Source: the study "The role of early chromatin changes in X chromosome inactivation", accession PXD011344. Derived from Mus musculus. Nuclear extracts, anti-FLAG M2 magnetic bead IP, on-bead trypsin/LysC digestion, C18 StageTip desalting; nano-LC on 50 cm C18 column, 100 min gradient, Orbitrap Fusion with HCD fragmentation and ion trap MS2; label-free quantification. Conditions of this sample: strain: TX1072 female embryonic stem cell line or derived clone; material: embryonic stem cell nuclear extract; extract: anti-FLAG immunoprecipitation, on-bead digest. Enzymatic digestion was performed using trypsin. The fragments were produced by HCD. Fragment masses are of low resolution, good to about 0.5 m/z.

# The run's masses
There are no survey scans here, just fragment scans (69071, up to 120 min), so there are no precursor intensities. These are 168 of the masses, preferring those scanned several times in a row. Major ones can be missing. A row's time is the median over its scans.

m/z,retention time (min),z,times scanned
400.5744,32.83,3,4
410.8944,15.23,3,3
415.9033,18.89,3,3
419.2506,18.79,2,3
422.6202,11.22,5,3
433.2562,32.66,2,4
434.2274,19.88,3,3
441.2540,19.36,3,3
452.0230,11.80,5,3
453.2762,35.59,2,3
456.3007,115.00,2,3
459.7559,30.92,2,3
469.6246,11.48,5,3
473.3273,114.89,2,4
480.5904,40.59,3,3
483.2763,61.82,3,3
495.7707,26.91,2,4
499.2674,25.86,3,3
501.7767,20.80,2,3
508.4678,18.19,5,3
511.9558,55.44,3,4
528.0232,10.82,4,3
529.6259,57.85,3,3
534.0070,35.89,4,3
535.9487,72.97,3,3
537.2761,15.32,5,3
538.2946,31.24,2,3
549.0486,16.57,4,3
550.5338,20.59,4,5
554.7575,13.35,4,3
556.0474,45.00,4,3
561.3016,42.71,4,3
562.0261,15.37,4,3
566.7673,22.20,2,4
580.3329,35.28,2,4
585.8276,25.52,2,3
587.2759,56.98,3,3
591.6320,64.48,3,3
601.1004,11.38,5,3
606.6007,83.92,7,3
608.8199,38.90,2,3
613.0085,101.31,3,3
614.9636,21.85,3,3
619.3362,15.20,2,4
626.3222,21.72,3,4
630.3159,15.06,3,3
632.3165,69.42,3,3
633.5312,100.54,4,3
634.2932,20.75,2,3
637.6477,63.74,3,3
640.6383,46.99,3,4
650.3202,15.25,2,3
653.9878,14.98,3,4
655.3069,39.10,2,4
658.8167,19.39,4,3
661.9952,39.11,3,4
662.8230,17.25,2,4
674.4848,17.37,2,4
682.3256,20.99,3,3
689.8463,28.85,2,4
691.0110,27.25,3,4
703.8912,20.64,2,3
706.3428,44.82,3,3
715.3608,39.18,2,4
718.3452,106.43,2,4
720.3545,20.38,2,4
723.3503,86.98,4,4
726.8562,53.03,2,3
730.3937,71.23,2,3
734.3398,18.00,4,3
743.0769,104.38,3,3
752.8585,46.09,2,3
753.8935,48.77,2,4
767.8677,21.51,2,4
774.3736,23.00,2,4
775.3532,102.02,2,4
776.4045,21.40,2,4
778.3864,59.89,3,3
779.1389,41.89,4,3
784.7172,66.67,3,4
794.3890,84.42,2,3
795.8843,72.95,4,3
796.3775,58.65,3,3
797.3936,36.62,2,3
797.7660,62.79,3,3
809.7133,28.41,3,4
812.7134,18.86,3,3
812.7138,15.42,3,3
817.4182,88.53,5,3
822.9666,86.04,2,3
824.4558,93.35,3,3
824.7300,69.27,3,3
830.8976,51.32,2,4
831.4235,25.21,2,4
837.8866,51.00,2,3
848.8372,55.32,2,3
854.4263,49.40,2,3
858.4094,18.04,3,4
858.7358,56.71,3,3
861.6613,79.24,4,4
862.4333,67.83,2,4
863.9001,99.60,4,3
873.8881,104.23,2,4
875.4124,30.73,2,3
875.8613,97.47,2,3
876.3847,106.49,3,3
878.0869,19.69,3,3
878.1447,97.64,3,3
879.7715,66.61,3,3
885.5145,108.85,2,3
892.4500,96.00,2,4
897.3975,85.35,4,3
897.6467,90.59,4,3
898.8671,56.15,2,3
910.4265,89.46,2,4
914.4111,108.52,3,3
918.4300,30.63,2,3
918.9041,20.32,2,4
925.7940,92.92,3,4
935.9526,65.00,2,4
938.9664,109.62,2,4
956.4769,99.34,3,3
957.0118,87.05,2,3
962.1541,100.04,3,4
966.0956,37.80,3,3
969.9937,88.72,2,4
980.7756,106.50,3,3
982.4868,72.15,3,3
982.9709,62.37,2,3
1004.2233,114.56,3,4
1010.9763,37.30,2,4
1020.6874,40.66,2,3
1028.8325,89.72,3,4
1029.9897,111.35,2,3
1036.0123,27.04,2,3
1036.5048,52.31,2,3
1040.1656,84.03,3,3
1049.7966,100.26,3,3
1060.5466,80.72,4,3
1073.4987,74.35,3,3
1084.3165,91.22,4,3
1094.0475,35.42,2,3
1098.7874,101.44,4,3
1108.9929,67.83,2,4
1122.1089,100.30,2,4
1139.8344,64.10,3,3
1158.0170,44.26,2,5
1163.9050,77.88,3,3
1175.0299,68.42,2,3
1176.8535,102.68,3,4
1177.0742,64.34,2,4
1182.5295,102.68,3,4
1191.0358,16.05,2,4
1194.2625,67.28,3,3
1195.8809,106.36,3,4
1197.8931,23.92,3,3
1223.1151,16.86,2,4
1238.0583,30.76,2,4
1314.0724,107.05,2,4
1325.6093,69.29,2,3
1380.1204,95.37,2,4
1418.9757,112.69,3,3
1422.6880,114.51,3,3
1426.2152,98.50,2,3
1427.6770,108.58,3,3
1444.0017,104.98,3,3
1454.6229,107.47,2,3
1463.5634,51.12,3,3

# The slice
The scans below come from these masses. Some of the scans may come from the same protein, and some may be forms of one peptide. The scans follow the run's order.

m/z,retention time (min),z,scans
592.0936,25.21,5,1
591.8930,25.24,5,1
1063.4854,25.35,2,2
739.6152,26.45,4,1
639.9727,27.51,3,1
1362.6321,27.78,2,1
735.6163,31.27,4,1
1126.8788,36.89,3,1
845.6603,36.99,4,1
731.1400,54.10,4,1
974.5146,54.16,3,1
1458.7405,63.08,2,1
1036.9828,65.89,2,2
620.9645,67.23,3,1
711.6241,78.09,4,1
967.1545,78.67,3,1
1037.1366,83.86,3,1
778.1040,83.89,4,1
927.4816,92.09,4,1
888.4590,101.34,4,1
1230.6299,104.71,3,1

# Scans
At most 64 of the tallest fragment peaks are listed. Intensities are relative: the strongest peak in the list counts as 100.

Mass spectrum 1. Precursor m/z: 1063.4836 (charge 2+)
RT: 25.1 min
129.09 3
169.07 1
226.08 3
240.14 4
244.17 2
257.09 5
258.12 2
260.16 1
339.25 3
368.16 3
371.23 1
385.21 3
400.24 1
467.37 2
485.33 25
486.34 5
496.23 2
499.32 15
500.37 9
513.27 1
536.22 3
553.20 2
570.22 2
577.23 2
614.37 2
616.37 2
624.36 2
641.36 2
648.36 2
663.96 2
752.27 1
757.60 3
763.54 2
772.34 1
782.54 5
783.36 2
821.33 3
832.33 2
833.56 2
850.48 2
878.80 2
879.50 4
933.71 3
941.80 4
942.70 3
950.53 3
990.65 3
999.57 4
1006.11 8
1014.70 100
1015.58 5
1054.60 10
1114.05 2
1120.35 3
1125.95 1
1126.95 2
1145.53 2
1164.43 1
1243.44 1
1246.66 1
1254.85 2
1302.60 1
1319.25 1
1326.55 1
Candidate: KRDSESES(ph)DETPTVPQLK
Match confidence: 60%
Lower-ranked matches: KRDSES(ph)ESDETPTVPQLK, probability 25%
From: H/ACA ribonucleoprotein complex subunit DKC1 (Dkc1, Q9ESX5)
Peak labels for the first candidate:
  129.09 y1-H2O
  257.09 a2
  467.37 y4-H2O
  485.33 y4
  486.34 y4 isotope
  782.54 y7
  783.36 y7 isotope
  950.53 y17-H3PO4++
  1014.70 precursor-H3PO4++
  1054.60 precursor-H2O++
  1145.53 b10-H3PO4
  1246.66 b11-H3PO4

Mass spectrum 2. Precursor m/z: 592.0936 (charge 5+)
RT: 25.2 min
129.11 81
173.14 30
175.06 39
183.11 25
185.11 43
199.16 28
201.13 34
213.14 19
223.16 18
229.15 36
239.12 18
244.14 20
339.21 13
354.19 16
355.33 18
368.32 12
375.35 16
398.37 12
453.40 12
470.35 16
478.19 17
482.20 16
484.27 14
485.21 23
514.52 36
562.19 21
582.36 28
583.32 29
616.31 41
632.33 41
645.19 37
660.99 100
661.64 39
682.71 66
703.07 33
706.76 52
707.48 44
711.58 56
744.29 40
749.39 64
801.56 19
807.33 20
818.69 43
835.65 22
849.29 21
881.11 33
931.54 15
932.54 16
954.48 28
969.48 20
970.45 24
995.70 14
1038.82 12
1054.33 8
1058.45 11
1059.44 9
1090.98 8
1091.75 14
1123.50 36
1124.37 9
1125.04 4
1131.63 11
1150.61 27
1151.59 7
Candidate: IDSPGLKPASQQVYRKEPYSEEMM(ox)R as its M+1 isotope
Match confidence: 50%
Lower-ranked matches: IDSPGLKPASQQVYRKEPYSEEM(ox)MR as its M+1 isotope, probability 45%
From: Zona occludens protein 1 (Tjp1, B9EHJ3)
Peak labels for the first candidate:
  175.06 y1
  201.13 a2
  229.15 b2
  453.40 y3
  470.35 b5
  582.36 y4
  583.32 b6
  661.64 b13++
  711.58 b7 or y5
  749.39 y18+++ or b20+++
  881.11 y22+++
  931.54 y14++
  995.70 y15++
  1038.82 y16++
  1058.45 y8
  1059.44 y8 isotope
  1123.50 y18++ or b20++

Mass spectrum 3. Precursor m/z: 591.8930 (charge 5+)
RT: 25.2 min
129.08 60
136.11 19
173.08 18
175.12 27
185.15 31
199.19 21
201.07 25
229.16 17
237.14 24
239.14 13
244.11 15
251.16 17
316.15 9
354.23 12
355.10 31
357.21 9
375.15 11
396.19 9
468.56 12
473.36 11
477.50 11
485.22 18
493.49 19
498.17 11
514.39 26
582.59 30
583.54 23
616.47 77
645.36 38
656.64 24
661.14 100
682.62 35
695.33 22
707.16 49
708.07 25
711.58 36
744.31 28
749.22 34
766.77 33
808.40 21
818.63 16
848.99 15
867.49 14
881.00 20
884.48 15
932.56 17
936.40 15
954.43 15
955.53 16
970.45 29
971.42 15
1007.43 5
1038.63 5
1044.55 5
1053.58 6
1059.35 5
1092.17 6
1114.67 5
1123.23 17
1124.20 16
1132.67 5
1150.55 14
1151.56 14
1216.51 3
Candidate: IDSPGLKPASQQVYRKEPYSEEM(ox)MR
Match confidence: 50%
Lower-ranked matches: IDSPGLKPASQQVYRKEPYSEEMM(ox)R, probability 50%
From: Zona occludens protein 1 (Tjp1, B9EHJ3)
Peak labels for the first candidate:
  136.11 imm(Y)
  175.12 y1
  229.16 b2
  316.15 b3
  582.59 y4
  711.58 y5 or b7
  749.22 y18+++ or b20+++
  867.49 y13++
  1123.23 y18++ or b20++

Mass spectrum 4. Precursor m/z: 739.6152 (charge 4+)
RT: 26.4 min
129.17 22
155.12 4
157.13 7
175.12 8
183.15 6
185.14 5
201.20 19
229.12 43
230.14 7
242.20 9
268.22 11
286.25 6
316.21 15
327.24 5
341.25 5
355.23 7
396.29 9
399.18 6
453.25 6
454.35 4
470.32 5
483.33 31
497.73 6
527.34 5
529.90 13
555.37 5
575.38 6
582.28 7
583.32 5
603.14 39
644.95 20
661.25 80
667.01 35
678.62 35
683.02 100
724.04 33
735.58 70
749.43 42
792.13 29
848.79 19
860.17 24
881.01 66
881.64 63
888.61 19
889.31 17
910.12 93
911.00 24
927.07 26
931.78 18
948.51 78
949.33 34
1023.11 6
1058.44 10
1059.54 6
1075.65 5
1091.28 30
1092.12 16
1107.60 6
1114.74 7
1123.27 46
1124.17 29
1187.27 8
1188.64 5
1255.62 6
Candidate: IDSPGLKPASQQVYRKEPYSEEM(ox)MR
Match confidence: 50%
Lower-ranked matches: IDSPGLKPASQQVYRKEPYSEEMM(ox)R, probability 45%
From: Zona occludens protein 1 (Tjp1, B9EHJ3)
Peak labels for the first candidate:
  157.13 y1-H2O
  175.12 y1
  201.20 a2
  229.12 b2
  316.21 b3
  453.25 y3
  470.32 b5
  529.90 y8++
  555.37 a6
  582.28 y4
  661.25 b13++
  749.43 b20+++ or y18+++
  792.13 b21+++ or y19+++
  848.79 y21+++
  881.01 y22+++
  910.12 y23+++
  931.78 y14++
  948.51 y24+++ or b10-H2O
  1058.44 y8
  1059.54 y8 isotope
  1123.27 y18++ or b20++
  1187.27 y19++ or y9

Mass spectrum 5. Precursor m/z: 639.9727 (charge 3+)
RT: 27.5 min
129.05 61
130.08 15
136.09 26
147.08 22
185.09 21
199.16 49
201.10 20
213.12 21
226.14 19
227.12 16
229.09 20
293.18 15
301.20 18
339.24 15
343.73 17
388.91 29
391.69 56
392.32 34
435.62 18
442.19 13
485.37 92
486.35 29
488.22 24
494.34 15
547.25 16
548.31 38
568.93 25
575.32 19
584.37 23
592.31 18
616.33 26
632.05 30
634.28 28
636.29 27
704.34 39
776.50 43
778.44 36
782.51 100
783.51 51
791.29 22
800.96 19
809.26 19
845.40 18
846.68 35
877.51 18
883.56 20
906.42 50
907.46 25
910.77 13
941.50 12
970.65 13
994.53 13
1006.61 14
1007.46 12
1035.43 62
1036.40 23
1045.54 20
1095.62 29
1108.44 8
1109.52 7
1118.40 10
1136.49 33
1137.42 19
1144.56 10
Candidate: RDSESESDETPTVPQLK
Match confidence: 99%
From: H/ACA ribonucleoprotein complex subunit DKC1 (Dkc1, Q9ESX5)
Peak labels:
  129.05 y1-H2O or a1
  147.08 y1
  391.69 y7++
  442.19 y8++
  485.37 y4
  486.35 y4 isotope
  488.22 b4
  547.25 a5
  568.93 b10++
  575.32 b5
  584.37 y5
  634.28 precursor-H2O+++
  704.34 b6
  782.51 y7
  783.51 y7 isotope
  791.29 b7
  877.51 b16-H2O++
  883.56 y8
  906.42 b8
  907.46 b8 isotope
  1035.43 b9
  1036.40 b9 isotope
  1136.49 b10
  1137.42 b10 isotope

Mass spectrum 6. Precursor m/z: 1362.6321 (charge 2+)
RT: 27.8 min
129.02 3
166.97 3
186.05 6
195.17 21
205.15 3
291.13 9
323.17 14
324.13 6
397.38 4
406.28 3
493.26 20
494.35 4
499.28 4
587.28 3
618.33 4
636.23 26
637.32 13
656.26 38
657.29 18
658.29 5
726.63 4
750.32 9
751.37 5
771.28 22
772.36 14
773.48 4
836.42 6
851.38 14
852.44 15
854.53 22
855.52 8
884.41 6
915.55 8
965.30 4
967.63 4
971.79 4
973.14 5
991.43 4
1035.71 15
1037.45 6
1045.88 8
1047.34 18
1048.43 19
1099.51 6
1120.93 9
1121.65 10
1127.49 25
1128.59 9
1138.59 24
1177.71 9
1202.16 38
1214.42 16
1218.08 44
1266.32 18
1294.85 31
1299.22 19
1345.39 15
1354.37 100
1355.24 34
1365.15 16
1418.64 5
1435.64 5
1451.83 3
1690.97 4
Candidate: HGKPTDNTPATWKQDYIDYSDSGK
Match confidence: 99%
From: H/ACA ribonucleoprotein complex subunit DKC1 (Dkc1, Q9ESX5)
Peak labels:
  129.02 y1-H2O
  166.97 a2
  186.05 y2-H2O
  195.17 b2
  291.13 y3
  323.17 b3
  406.28 y4
  493.26 y5 or a5
  618.33 b6-H2O
  636.23 b6
  637.32 b6 isotope
  656.26 y6
  657.29 y6 isotope
  750.32 b7
  751.37 b7 isotope
  771.28 y7
  772.36 y7 isotope
  851.38 b8
  884.41 y8
  991.43 a10
  1047.34 y9
  1418.64 y12

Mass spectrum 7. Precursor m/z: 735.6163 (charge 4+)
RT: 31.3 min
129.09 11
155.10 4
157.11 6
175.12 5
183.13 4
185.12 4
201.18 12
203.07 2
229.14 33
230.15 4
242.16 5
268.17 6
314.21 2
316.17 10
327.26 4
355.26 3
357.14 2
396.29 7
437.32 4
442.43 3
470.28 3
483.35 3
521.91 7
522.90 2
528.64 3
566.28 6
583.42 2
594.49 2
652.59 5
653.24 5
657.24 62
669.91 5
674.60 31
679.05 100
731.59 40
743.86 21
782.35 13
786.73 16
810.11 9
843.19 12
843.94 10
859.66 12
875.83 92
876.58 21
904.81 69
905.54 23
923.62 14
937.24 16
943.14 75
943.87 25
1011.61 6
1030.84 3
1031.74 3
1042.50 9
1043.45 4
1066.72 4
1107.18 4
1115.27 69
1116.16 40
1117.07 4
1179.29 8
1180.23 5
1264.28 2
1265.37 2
Candidate: IDSPGLKPASQQVYRKEPYSEEMMR
Match confidence: 99%
From: Zona occludens protein 1 (Tjp1, B9EHJ3)
Peak labels:
  157.11 y1-H2O
  175.12 y1
  201.18 a2
  229.14 b2
  316.17 b3
  437.32 y3
  470.28 b5
  521.91 y8++
  566.28 y4
  583.42 b6
  743.86 y18+++
  782.35 y6
  810.11 y12++
  843.19 y21+++
  859.66 y13++
  875.83 y22+++
  904.81 y23+++
  923.62 y14++
  943.14 y24+++
  1042.50 y8
  1043.45 y8 isotope
  1115.27 y18++
  1179.29 y19++
  1264.28 y21++

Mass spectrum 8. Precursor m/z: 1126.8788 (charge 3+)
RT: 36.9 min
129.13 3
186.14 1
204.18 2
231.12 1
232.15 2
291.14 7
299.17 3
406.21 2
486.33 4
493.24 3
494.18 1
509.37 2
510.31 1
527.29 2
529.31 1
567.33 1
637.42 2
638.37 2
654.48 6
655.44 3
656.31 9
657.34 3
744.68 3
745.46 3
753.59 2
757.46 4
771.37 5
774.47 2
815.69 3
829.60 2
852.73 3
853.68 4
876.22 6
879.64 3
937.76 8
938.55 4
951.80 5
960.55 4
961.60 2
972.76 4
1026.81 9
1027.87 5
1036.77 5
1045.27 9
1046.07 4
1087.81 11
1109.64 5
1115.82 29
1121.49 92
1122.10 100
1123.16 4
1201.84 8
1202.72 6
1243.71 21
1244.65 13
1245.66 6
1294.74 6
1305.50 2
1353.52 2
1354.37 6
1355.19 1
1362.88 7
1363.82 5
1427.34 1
Relative to scan 6, the neutral mass is about 654.36 Da heavier. Recurring here: scan 6's y3, y4, y6 and y7.
Candidate: QGLLDKHGKPTDNTPATWKQDYIDYSDSGK
Match confidence: 90%
From: H/ACA ribonucleoprotein complex subunit DKC1 (Dkc1, Q9ESX5)
Peak labels:
  129.13 y1-H2O
  204.18 y2
  291.14 y3
  299.17 b3
  406.21 y4
  493.24 y5
  494.18 y5 isotope
  509.37 b5-H2O
  527.29 b5
  637.42 b6-H2O
  656.31 y6
  657.34 y6 isotope
  771.37 y7
  937.76 y16++
  960.55 b9-NH3
  961.60 b9-NH3 isotope
  1045.27 b19++ or y18++
  1201.84 y21++

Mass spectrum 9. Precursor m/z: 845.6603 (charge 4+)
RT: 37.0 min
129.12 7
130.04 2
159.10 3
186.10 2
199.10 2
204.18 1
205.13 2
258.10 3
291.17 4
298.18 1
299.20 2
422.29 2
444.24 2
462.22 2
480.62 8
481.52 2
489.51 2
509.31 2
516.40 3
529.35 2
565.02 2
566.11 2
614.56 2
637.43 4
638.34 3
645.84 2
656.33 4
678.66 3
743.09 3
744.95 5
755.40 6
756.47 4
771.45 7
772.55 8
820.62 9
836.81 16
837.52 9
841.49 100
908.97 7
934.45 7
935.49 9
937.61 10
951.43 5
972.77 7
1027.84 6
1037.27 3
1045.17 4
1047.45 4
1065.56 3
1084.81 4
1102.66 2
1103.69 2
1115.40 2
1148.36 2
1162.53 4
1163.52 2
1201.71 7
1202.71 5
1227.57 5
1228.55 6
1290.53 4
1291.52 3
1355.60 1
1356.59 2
Candidate: QGLLDKHGKPTDNTPATWKQDYIDYSDSGK as its M+1 isotope
Match confidence: 75%
Lower-ranked matches: QGLLDKHGKPTDN(deam)TPATWKQDYIDYSDSGK, probability 5%; something unlisted, probability 20%
From: H/ACA ribonucleoprotein complex subunit DKC1 (Dkc1, Q9ESX5), if the peptide is right
Peak labels for the first candidate:
  129.12 y1-H2O
  159.10 imm(W)
  291.17 y3
  299.20 b3
  489.51 b9++
  637.43 b6-H2O
  656.33 y6
  771.45 y7
  837.52 b16++
  937.61 y16++
  1047.45 y9
  1162.53 y10
  1163.52 y10 isotope
  1201.71 y21++

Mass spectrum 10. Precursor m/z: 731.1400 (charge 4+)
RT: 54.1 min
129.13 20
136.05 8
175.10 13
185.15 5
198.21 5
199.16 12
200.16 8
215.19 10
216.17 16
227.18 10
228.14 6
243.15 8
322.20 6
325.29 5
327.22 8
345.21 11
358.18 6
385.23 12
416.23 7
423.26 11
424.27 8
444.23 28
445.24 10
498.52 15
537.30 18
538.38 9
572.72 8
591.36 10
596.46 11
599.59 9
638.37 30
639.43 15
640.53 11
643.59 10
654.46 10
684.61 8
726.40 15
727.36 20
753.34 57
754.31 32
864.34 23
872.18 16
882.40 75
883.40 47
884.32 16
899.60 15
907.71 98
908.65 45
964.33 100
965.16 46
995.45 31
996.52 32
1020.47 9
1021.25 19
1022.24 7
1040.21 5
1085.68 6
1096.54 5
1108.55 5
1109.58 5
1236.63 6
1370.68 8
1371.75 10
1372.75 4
Candidate: SKEVPVKEKPSFELSGALLEDTNTFR
Match confidence: 99%
From: Smad nuclear-interacting protein 1 (Snip1, Q8BIZ6)
Peak labels:
  175.10 y1
  198.21 b2-H2O
  199.16 b2-NH3
  216.17 b2
  322.20 y2
  327.22 b3-H2O
  345.21 b3
  385.23 b7++
  416.23 a4
  423.26 y3
  444.23 b4
  445.24 b4 isotope
  498.52 y8++
  537.30 y4
  538.38 y4 isotope
  638.37 y5
  639.43 y5 isotope
  753.34 y6
  754.31 y6 isotope
  864.34 y7-H2O
  872.18 b16++
  882.40 y7
  883.40 y7 isotope
  907.71 b17++
  964.33 b18++
  995.45 y8
  1020.47 b19++
  1108.55 y9
  1236.63 y11

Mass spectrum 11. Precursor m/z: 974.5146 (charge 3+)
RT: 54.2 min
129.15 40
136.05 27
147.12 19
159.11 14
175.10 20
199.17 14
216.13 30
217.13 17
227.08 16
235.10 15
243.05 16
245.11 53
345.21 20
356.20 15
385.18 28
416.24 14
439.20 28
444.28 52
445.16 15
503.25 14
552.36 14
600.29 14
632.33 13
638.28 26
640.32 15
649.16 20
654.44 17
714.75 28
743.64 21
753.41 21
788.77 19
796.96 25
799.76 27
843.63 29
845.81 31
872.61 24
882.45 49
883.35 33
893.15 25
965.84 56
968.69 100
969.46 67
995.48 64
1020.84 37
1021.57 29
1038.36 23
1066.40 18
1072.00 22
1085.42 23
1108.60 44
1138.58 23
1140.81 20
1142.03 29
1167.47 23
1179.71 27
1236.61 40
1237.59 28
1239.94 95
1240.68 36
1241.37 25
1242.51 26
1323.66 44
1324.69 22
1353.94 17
The same neutral mass as scan 10, at another charge and at about the same time. Shared peaks include that scan's b19++, y1, y5, y6, y7, y8, y9 and y11.
Candidate: SKEVPVKEKPSFELSGALLEDTNTFR
Match confidence: 99%
From: Smad nuclear-interacting protein 1 (Snip1, Q8BIZ6)
Peak labels:
  175.10 y1
  199.17 b2-NH3
  216.13 b2
  345.21 b3
  416.24 a4
  444.28 b4
  445.16 b4 isotope
  638.28 y5
  640.32 b6
  743.64 b13++
  753.41 y6
  843.63 b15++
  882.45 y7
  883.35 y7 isotope
  968.69 precursor-H2O+++
  995.48 y8
  1020.84 b19++
  1085.42 b20++
  1108.60 y9
  1179.71 y10
  1236.61 y11
  1237.59 y11 isotope
  1239.94 y22++
  1241.37 b23-H2O++
  1323.66 y12
  1324.69 y12 isotope
  1353.94 y24++

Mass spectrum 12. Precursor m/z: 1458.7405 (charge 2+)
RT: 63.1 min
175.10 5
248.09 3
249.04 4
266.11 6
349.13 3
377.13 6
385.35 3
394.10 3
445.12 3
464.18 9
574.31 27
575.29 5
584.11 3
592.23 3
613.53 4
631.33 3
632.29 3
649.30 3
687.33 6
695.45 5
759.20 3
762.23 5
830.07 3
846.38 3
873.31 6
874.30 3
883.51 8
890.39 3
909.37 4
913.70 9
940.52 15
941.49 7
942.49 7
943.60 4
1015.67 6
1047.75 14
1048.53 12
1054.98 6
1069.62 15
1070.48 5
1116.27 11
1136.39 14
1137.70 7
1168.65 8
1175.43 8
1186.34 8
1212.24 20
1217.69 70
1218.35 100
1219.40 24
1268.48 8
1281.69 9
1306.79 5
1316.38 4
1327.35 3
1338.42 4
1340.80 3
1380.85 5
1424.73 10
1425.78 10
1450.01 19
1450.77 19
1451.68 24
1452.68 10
Candidate: QHQSPALQSTDDEVVLVEGPVLPQSSR
Match confidence: 99%
From: NFATC2-interacting protein (Nfatc2ip, O09130)
Peak labels:
  175.10 y1
  248.09 b2-H2O
  249.04 b2-NH3
  266.11 b2
  349.13 y3
  377.13 b3-NH3
  394.10 b3
  464.18 b4-NH3
  574.31 y5
  575.29 y5 isotope
  631.33 b6-H2O
  649.30 b6
  687.33 y6
  873.31 b8-NH3
  874.30 b8-NH3 isotope
  883.51 y8
  890.39 b8
  940.52 y9
  941.49 y9 isotope
  1069.62 y10
  1070.48 y10 isotope
  1168.65 y11
  1175.43 b11-H2O
  1218.35 y23++
  1281.69 y12
  1380.85 y13
  1450.01 precursor-H2O++

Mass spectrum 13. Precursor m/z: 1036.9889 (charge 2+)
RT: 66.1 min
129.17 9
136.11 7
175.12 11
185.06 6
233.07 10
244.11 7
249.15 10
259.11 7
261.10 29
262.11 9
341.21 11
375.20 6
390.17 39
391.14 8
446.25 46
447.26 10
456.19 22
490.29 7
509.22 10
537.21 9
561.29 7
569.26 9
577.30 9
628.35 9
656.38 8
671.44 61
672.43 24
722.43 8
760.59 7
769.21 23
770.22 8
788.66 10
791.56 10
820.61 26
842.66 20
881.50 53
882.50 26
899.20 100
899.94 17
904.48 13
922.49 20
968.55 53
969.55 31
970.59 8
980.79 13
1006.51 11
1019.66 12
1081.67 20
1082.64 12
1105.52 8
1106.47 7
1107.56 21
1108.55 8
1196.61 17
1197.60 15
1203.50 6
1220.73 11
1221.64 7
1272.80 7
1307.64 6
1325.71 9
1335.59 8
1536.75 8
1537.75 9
Candidate: MEEFPDQDISPLPQPSSR
Match confidence: 99%
From: NFATC2-interacting protein (Nfatc2ip, O09130)
Peak labels:
  175.12 y1
  233.07 a2
  261.10 b2
  390.17 b3
  391.14 b3 isotope
  446.25 y4
  447.26 y4 isotope
  509.22 a4
  537.21 b4
  671.44 y6
  672.43 y6 isotope
  769.21 y14++
  842.66 y15++
  881.50 y8
  882.50 y8 isotope
  968.55 y9
  969.55 y9 isotope
  1081.67 y10
  1082.64 y10 isotope
  1105.52 b9
  1196.61 y11
  1197.60 y11 isotope
  1307.64 y12-NH3
  1536.75 y14
  1537.75 y14 isotope

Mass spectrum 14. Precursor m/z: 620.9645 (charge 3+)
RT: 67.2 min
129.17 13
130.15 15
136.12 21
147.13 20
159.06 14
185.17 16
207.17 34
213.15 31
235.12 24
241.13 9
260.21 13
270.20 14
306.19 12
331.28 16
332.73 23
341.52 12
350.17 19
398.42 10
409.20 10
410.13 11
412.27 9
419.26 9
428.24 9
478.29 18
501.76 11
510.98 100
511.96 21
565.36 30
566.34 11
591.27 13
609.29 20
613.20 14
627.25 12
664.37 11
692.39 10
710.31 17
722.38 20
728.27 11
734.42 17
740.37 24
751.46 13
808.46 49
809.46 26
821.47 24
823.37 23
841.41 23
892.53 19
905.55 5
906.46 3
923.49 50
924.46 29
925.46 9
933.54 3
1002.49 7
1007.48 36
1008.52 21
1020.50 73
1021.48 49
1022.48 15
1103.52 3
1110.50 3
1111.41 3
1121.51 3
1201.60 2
Candidate: LPHCASMTPDGWSFALK
Match confidence: 99%
From: Zona occludens protein 1 (Tjp1, B9EHJ3)
Peak labels:
  129.17 y1-H2O
  130.15 y1-NH3
  147.13 y1
  159.06 imm(W)
  260.21 y2
  331.28 y3
  412.27 b8-H2O++
  478.29 y4
  501.76 y9-H2O++
  510.98 y9++
  565.36 y5
  566.34 y5 isotope
  591.27 b6-H2O
  609.29 b6
  627.25 y11++
  692.39 b13++
  722.38 b7-H2O
  734.42 y6-NH3
  740.37 b7
  751.46 y6
  808.46 y7
  809.46 y7 isotope
  823.37 b8-H2O
  841.41 b8
  905.55 y8-H2O
  923.49 y8
  924.46 y8 isotope
  1002.49 y9-H2O
  1020.50 y9
  1021.48 y9 isotope
  1103.52 y10-H2O
  1110.50 b11
  1121.51 y10

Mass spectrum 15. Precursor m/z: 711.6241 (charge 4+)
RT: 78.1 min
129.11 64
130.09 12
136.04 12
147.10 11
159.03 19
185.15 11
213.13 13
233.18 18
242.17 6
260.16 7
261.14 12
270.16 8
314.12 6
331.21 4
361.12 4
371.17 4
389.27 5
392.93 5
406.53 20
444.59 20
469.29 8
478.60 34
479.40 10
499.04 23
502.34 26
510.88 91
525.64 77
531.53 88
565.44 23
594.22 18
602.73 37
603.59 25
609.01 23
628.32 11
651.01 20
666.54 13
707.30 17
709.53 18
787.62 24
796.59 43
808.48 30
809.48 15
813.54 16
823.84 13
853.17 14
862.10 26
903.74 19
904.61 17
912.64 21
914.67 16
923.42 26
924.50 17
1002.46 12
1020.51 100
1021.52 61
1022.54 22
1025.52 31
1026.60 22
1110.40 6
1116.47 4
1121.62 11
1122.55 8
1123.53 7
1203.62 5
Relative to scan 14, this peptide measures about 982.60 Da heavier. Recurring here: that scan's y2, y3, y5, y7, y8, y9, y9++ and y10.
Candidate: FLKPVELRLPHCASMTPDGWSFALK
Match confidence: 99%
From: Zona occludens protein 1 (Tjp1, B9EHJ3)
Peak labels:
  129.11 y1-H2O
  147.10 y1
  159.03 imm(W)
  233.18 a2
  242.17 y2-H2O
  260.16 y2
  261.14 b2
  314.12 y3-NH3
  331.21 y3
  361.12 a3
  371.17 b3-H2O
  389.27 b3
  469.29 b4-NH3
  478.60 y4 or b12+++
  510.88 y9++
  531.53 b14+++
  565.44 y5
  609.01 b16+++
  707.30 precursor-H2O++++
  787.62 b14-H2O++
  796.59 b14++
  808.48 y7
  853.17 b15-H2O++
  862.10 b15++ or y23+++
  903.74 b16-H2O++
  912.64 b16++
  923.42 y8
  924.50 y8 isotope
  1002.46 y9-H2O
  1020.51 y9
  1021.52 y9 isotope
  1121.62 y10
  1122.55 y10 isotope

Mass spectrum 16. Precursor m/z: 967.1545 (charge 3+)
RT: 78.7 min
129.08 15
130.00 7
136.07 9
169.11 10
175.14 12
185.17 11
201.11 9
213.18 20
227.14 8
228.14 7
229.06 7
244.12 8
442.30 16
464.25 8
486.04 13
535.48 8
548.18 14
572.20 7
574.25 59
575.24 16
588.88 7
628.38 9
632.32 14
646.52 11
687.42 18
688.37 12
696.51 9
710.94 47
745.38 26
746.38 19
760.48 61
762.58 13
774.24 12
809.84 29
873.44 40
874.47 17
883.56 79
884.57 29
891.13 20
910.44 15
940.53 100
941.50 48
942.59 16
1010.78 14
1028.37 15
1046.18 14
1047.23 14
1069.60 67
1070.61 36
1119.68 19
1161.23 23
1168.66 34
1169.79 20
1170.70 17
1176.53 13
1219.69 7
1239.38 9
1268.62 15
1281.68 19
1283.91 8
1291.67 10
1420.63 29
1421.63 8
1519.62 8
Against scan 12, the neutral mass is about 17.02 Da lighter. Recurring here: that scan's y1, y5, y6, y8, y9, y10, y11 and y12. Moved by the same mass: that scan's b6 to 632.32, b8 to 873.44.
Candidate: (pyro)-QHQSPALQSTDDEVVLVEGPVLPQSSR
Match confidence: 99%
From: NFATC2-interacting protein (Nfatc2ip, O09130)
Peak labels:
  175.14 y1
  244.12 y2-H2O
  442.30 y8++
  464.25 b4
  535.48 y10++
  574.25 y5
  575.24 y5 isotope
  588.88 b11++
  632.32 b6
  646.52 b12++
  687.42 y6
  710.94 b13++
  745.38 b7
  760.48 b14++
  809.84 b15++
  873.44 b8
  874.47 b8 isotope
  883.56 y8
  884.57 y8 isotope
  940.53 y9
  941.50 y9 isotope
  1069.60 y10
  1070.61 y10 isotope
  1161.23 y22-H2O++
  1168.66 y11
  1169.79 y11 isotope
  1176.53 b11
  1281.68 y12
  1291.67 b12
  1420.63 b13
  1421.63 b13 isotope
  1519.62 b14

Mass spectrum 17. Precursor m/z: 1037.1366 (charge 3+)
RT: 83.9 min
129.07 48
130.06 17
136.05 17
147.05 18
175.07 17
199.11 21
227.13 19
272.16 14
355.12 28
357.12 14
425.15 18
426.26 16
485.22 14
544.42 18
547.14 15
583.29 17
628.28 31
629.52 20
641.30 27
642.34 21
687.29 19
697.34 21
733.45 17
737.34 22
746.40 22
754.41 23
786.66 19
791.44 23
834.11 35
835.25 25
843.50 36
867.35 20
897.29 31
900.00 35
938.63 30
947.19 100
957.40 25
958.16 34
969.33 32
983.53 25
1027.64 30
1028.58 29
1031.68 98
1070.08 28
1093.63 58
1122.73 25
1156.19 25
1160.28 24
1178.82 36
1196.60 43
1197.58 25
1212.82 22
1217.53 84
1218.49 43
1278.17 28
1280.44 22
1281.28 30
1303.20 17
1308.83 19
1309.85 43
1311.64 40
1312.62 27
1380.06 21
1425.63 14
Candidate: GFSEEHNTWEPEKNLDCPELISEFMK
Match confidence: 99%
From: Chromobox protein homolog 5 (Cbx5, Q61686)
Peak labels:
  129.07 y1-H2O
  147.05 y1
  425.15 y3
  641.30 y5
  687.29 b6
  737.34 y6-NH3
  754.41 y6
  786.66 b13++
  834.11 y14++
  843.50 b14++
  867.35 y7
  897.29 y22+++
  900.00 b15++
  947.19 y16++
  957.40 b16++
  969.33 y24+++
  1093.63 y9
  1178.82 b20++
  1196.60 y10
  1197.58 y10 isotope
  1217.53 b10
  1218.49 b10 isotope
  1280.44 y21++
  1311.64 y11
  1312.62 y11 isotope
  1425.63 b12-H2O

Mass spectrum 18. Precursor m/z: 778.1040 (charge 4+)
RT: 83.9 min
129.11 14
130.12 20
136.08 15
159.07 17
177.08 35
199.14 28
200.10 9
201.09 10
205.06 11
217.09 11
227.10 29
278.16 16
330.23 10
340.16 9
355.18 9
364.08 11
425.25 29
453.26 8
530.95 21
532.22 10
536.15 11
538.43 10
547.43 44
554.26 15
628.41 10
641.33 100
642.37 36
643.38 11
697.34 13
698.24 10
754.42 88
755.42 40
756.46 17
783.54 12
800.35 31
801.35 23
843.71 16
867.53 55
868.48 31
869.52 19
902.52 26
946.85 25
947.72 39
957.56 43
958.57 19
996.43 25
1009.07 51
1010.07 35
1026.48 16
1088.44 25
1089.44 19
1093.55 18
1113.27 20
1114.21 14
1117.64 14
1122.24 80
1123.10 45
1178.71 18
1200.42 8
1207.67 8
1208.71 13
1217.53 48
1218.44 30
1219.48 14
Same neutral mass as scan 17, in a different charge state and at about the same time. The peaks in common include scan 17's b16++, b20++, y3, y5, y6, y7, y9 and y16++.
Candidate: GFSEEHNTWEPEKNLDCPELISEFMK
Match confidence: 99%
From: Chromobox protein homolog 5 (Cbx5, Q61686)
Peak labels:
  129.11 y1-H2O
  130.12 y1-NH3
  159.07 imm(W)
  177.08 a2
  205.06 b2
  278.16 y2
  425.25 y3
  532.22 b5-H2O
  547.43 y9++
  554.26 y4
  641.33 y5
  642.37 y5 isotope
  754.42 y6
  755.42 y6 isotope
  843.71 b14++
  867.53 y7
  868.48 y7 isotope
  902.52 b8
  946.85 y16++
  957.56 b16++
  996.43 y8
  1009.07 b17++
  1088.44 b9
  1089.44 b9 isotope
  1093.55 y9
  1122.24 b19++
  1178.71 b20++
  1200.42 b10-NH3
  1217.53 b10
  1218.44 b10 isotope

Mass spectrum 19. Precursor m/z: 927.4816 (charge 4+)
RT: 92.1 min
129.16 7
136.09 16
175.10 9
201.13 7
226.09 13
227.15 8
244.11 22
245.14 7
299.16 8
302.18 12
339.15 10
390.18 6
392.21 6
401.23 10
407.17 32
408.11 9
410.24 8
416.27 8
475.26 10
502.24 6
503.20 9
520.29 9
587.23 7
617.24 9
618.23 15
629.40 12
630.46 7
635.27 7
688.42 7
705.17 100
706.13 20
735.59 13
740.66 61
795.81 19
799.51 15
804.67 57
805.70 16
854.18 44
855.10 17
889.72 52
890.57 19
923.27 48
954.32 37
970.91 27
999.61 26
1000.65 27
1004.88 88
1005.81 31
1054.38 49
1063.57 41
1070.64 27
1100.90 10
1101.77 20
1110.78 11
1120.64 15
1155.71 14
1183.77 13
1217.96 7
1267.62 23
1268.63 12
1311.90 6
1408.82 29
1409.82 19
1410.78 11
Candidate: QDYIDYSDSGKNTLVTEAVQAPQLAAEAVNVIKR
Match confidence: 99%
From: H/ACA ribonucleoprotein complex subunit DKC1 (Dkc1, Q9ESX5)
Peak labels:
  136.09 imm(Y)
  175.10 y1
  226.09 b2-H2O
  244.11 b2
  390.18 b3-NH3
  407.17 b3
  408.11 b3 isotope
  416.27 y3
  502.24 b4-H2O
  503.20 b4-NH3
  520.29 b4
  617.24 b5-H2O
  618.23 b5-NH3
  629.40 y5
  635.27 b5
  705.17 y13++
  740.66 y14++
  799.51 y7
  804.67 y15++
  854.18 y16++
  889.72 y17++
  923.27 precursor-H2O++++
  954.32 y18++
  970.91 y28+++
  999.61 y9
  1004.88 y19++
  1054.38 y20++
  1063.57 y30+++
  1070.64 y10
  1101.77 y21-H2O++
  1110.78 y21++
  1183.77 y11
  1311.90 y12
  1408.82 y13
  1409.82 y13 isotope

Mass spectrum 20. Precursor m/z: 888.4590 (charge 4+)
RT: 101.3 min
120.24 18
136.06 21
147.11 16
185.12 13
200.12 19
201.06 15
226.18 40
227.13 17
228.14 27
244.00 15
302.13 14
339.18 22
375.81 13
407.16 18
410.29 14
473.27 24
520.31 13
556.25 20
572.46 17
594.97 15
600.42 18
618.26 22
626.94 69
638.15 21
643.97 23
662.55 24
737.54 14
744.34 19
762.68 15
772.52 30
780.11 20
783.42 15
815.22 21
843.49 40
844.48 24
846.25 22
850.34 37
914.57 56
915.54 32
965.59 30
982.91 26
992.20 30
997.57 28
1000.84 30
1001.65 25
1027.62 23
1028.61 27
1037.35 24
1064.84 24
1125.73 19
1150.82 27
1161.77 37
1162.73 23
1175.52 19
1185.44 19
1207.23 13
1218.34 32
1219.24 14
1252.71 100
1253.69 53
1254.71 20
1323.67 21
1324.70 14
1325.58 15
Relative to scan 19, this peptide measures about 156.09 Da lighter. Recurring here: that scan's b2, b3 and b4. Shifted by that mass: that scan's y5 to 473.27 (y4 here), y9 to 843.49 (y8 here), y10 to 914.57 (y9 here), y11 to 1027.62 (y10 here), y13 to 1252.71 (y12 here).
Candidate: QDYIDYSDSGKNTLVTEAVQAPQLAAEAVNVIK
Match confidence: 90%
From: H/ACA ribonucleoprotein complex subunit DKC1 (Dkc1, Q9ESX5)
Peak labels:
  136.06 imm(Y)
  147.11 y1
  226.18 b2-H2O
  244.00 b2
  407.16 b3
  473.27 y4
  520.31 b4
  572.46 y5
  618.26 b5-NH3
  626.94 y12++
  662.55 y13++
  744.34 b13++
  772.52 y7
  843.49 y8
  844.48 y8 isotope
  850.34 b15++
  914.57 y9
  915.54 y9 isotope
  965.59 b17++
  992.20 b18-H2O++
  1000.84 b18++
  1027.62 y10
  1252.71 y12
  1253.69 y12 isotope
  1323.67 y13
  1324.70 y13 isotope

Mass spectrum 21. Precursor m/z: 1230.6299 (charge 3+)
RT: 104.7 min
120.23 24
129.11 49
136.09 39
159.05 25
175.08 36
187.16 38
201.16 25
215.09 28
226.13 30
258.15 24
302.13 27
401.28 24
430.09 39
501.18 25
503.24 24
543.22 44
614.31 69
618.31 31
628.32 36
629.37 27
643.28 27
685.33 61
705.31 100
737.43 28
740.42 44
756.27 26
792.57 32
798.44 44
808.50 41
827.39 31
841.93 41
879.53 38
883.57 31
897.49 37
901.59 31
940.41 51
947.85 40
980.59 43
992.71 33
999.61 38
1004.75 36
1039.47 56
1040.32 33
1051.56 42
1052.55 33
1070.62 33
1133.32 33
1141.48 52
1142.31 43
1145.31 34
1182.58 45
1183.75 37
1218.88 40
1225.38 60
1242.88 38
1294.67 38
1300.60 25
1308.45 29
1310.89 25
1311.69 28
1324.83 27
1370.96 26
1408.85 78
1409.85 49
Against scan 19, this peptide measures about 17.03 Da lighter. The peaks in common include that scan's y1, y9, y10, y12, y13 and y19++. Moved by the same mass: scan 19's b4 to 503.24, b5 to 618.31.
Candidate: (pyro)-QDYIDYSDSGKNTLVTEAVQAPQLAAEAVNVIKR
Match confidence: 99%
From: H/ACA ribonucleoprotein complex subunit DKC1 (Dkc1, Q9ESX5)
Peak labels:
  136.09 imm(Y)
  175.08 y1
  258.15 y4++
  503.24 b4
  618.31 b5
  628.32 b11++
  685.33 b12++
  792.57 b14++
  841.93 b15++
  992.71 b18++
  999.61 y9
  1004.75 y19++
  1070.62 y10
  1141.48 b21++
  1310.89 y25++ or b24++
  1311.69 y12
  1408.85 y13
  1409.85 y13 isotope

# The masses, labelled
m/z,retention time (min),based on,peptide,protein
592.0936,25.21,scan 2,IDSPGLKPASQQVYRKEPYSEEMM(ox)R as its M+1 isotope (site uncertain),Tjp1
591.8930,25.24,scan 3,IDSPGLKPASQQVYRKEPYSEEM(ox)MR (site uncertain),Tjp1
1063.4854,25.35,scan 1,KRDSESES(ph)DETPTVPQLK (site uncertain),Dkc1
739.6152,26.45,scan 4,IDSPGLKPASQQVYRKEPYSEEM(ox)MR (site uncertain),Tjp1
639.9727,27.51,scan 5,RDSESESDETPTVPQLK,Dkc1
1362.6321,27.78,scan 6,HGKPTDNTPATWKQDYIDYSDSGK,Dkc1
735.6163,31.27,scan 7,IDSPGLKPASQQVYRKEPYSEEMMR,Tjp1
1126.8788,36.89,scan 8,QGLLDKHGKPTDNTPATWKQDYIDYSDSGK,Dkc1
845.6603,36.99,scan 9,QGLLDKHGKPTDNTPATWKQDYIDYSDSGK as its M+1 isotope (uncertain),"Dkc1, if the peptide is right"
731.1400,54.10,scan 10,SKEVPVKEKPSFELSGALLEDTNTFR,Snip1
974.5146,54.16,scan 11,SKEVPVKEKPSFELSGALLEDTNTFR,Snip1
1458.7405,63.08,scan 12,QHQSPALQSTDDEVVLVEGPVLPQSSR,Nfatc2ip
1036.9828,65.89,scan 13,MEEFPDQDISPLPQPSSR,Nfatc2ip
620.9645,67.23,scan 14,LPHCASMTPDGWSFALK,Tjp1
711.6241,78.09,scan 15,FLKPVELRLPHCASMTPDGWSFALK,Tjp1
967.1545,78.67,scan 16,(pyro)-QHQSPALQSTDDEVVLVEGPVLPQSSR,Nfatc2ip
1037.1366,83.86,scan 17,GFSEEHNTWEPEKNLDCPELISEFMK,Cbx5
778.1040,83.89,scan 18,GFSEEHNTWEPEKNLDCPELISEFMK,Cbx5
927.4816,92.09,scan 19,QDYIDYSDSGKNTLVTEAVQAPQLAAEAVNVIKR,Dkc1
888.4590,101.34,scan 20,QDYIDYSDSGKNTLVTEAVQAPQLAAEAVNVIK,Dkc1
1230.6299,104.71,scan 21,(pyro)-QDYIDYSDSGKNTLVTEAVQAPQLAAEAVNVIKR,Dkc1

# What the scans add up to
- Scans 1, 5, 6, 8, 19, 20 and 21: 6 peptides of H/ACA ribonucleoprotein complex subunit DKC1 (Dkc1, Q9ESX5). These scans cover residues 395-465 of its 509 residues. Scan 9 may belong here too.
- Scans 2, 3, 4, 7, 14 and 15: 3 peptides of Zona occludens protein 1 (Tjp1, B9EHJ3). These scans cover residues 910-934 and 1624-1648 of its 1685 residues.
- Scans 12, 13 and 16: 2 peptides of NFATC2-interacting protein (Nfatc2ip, O09130). These scans cover residues 182-199 and 230-256 of its 412 residues.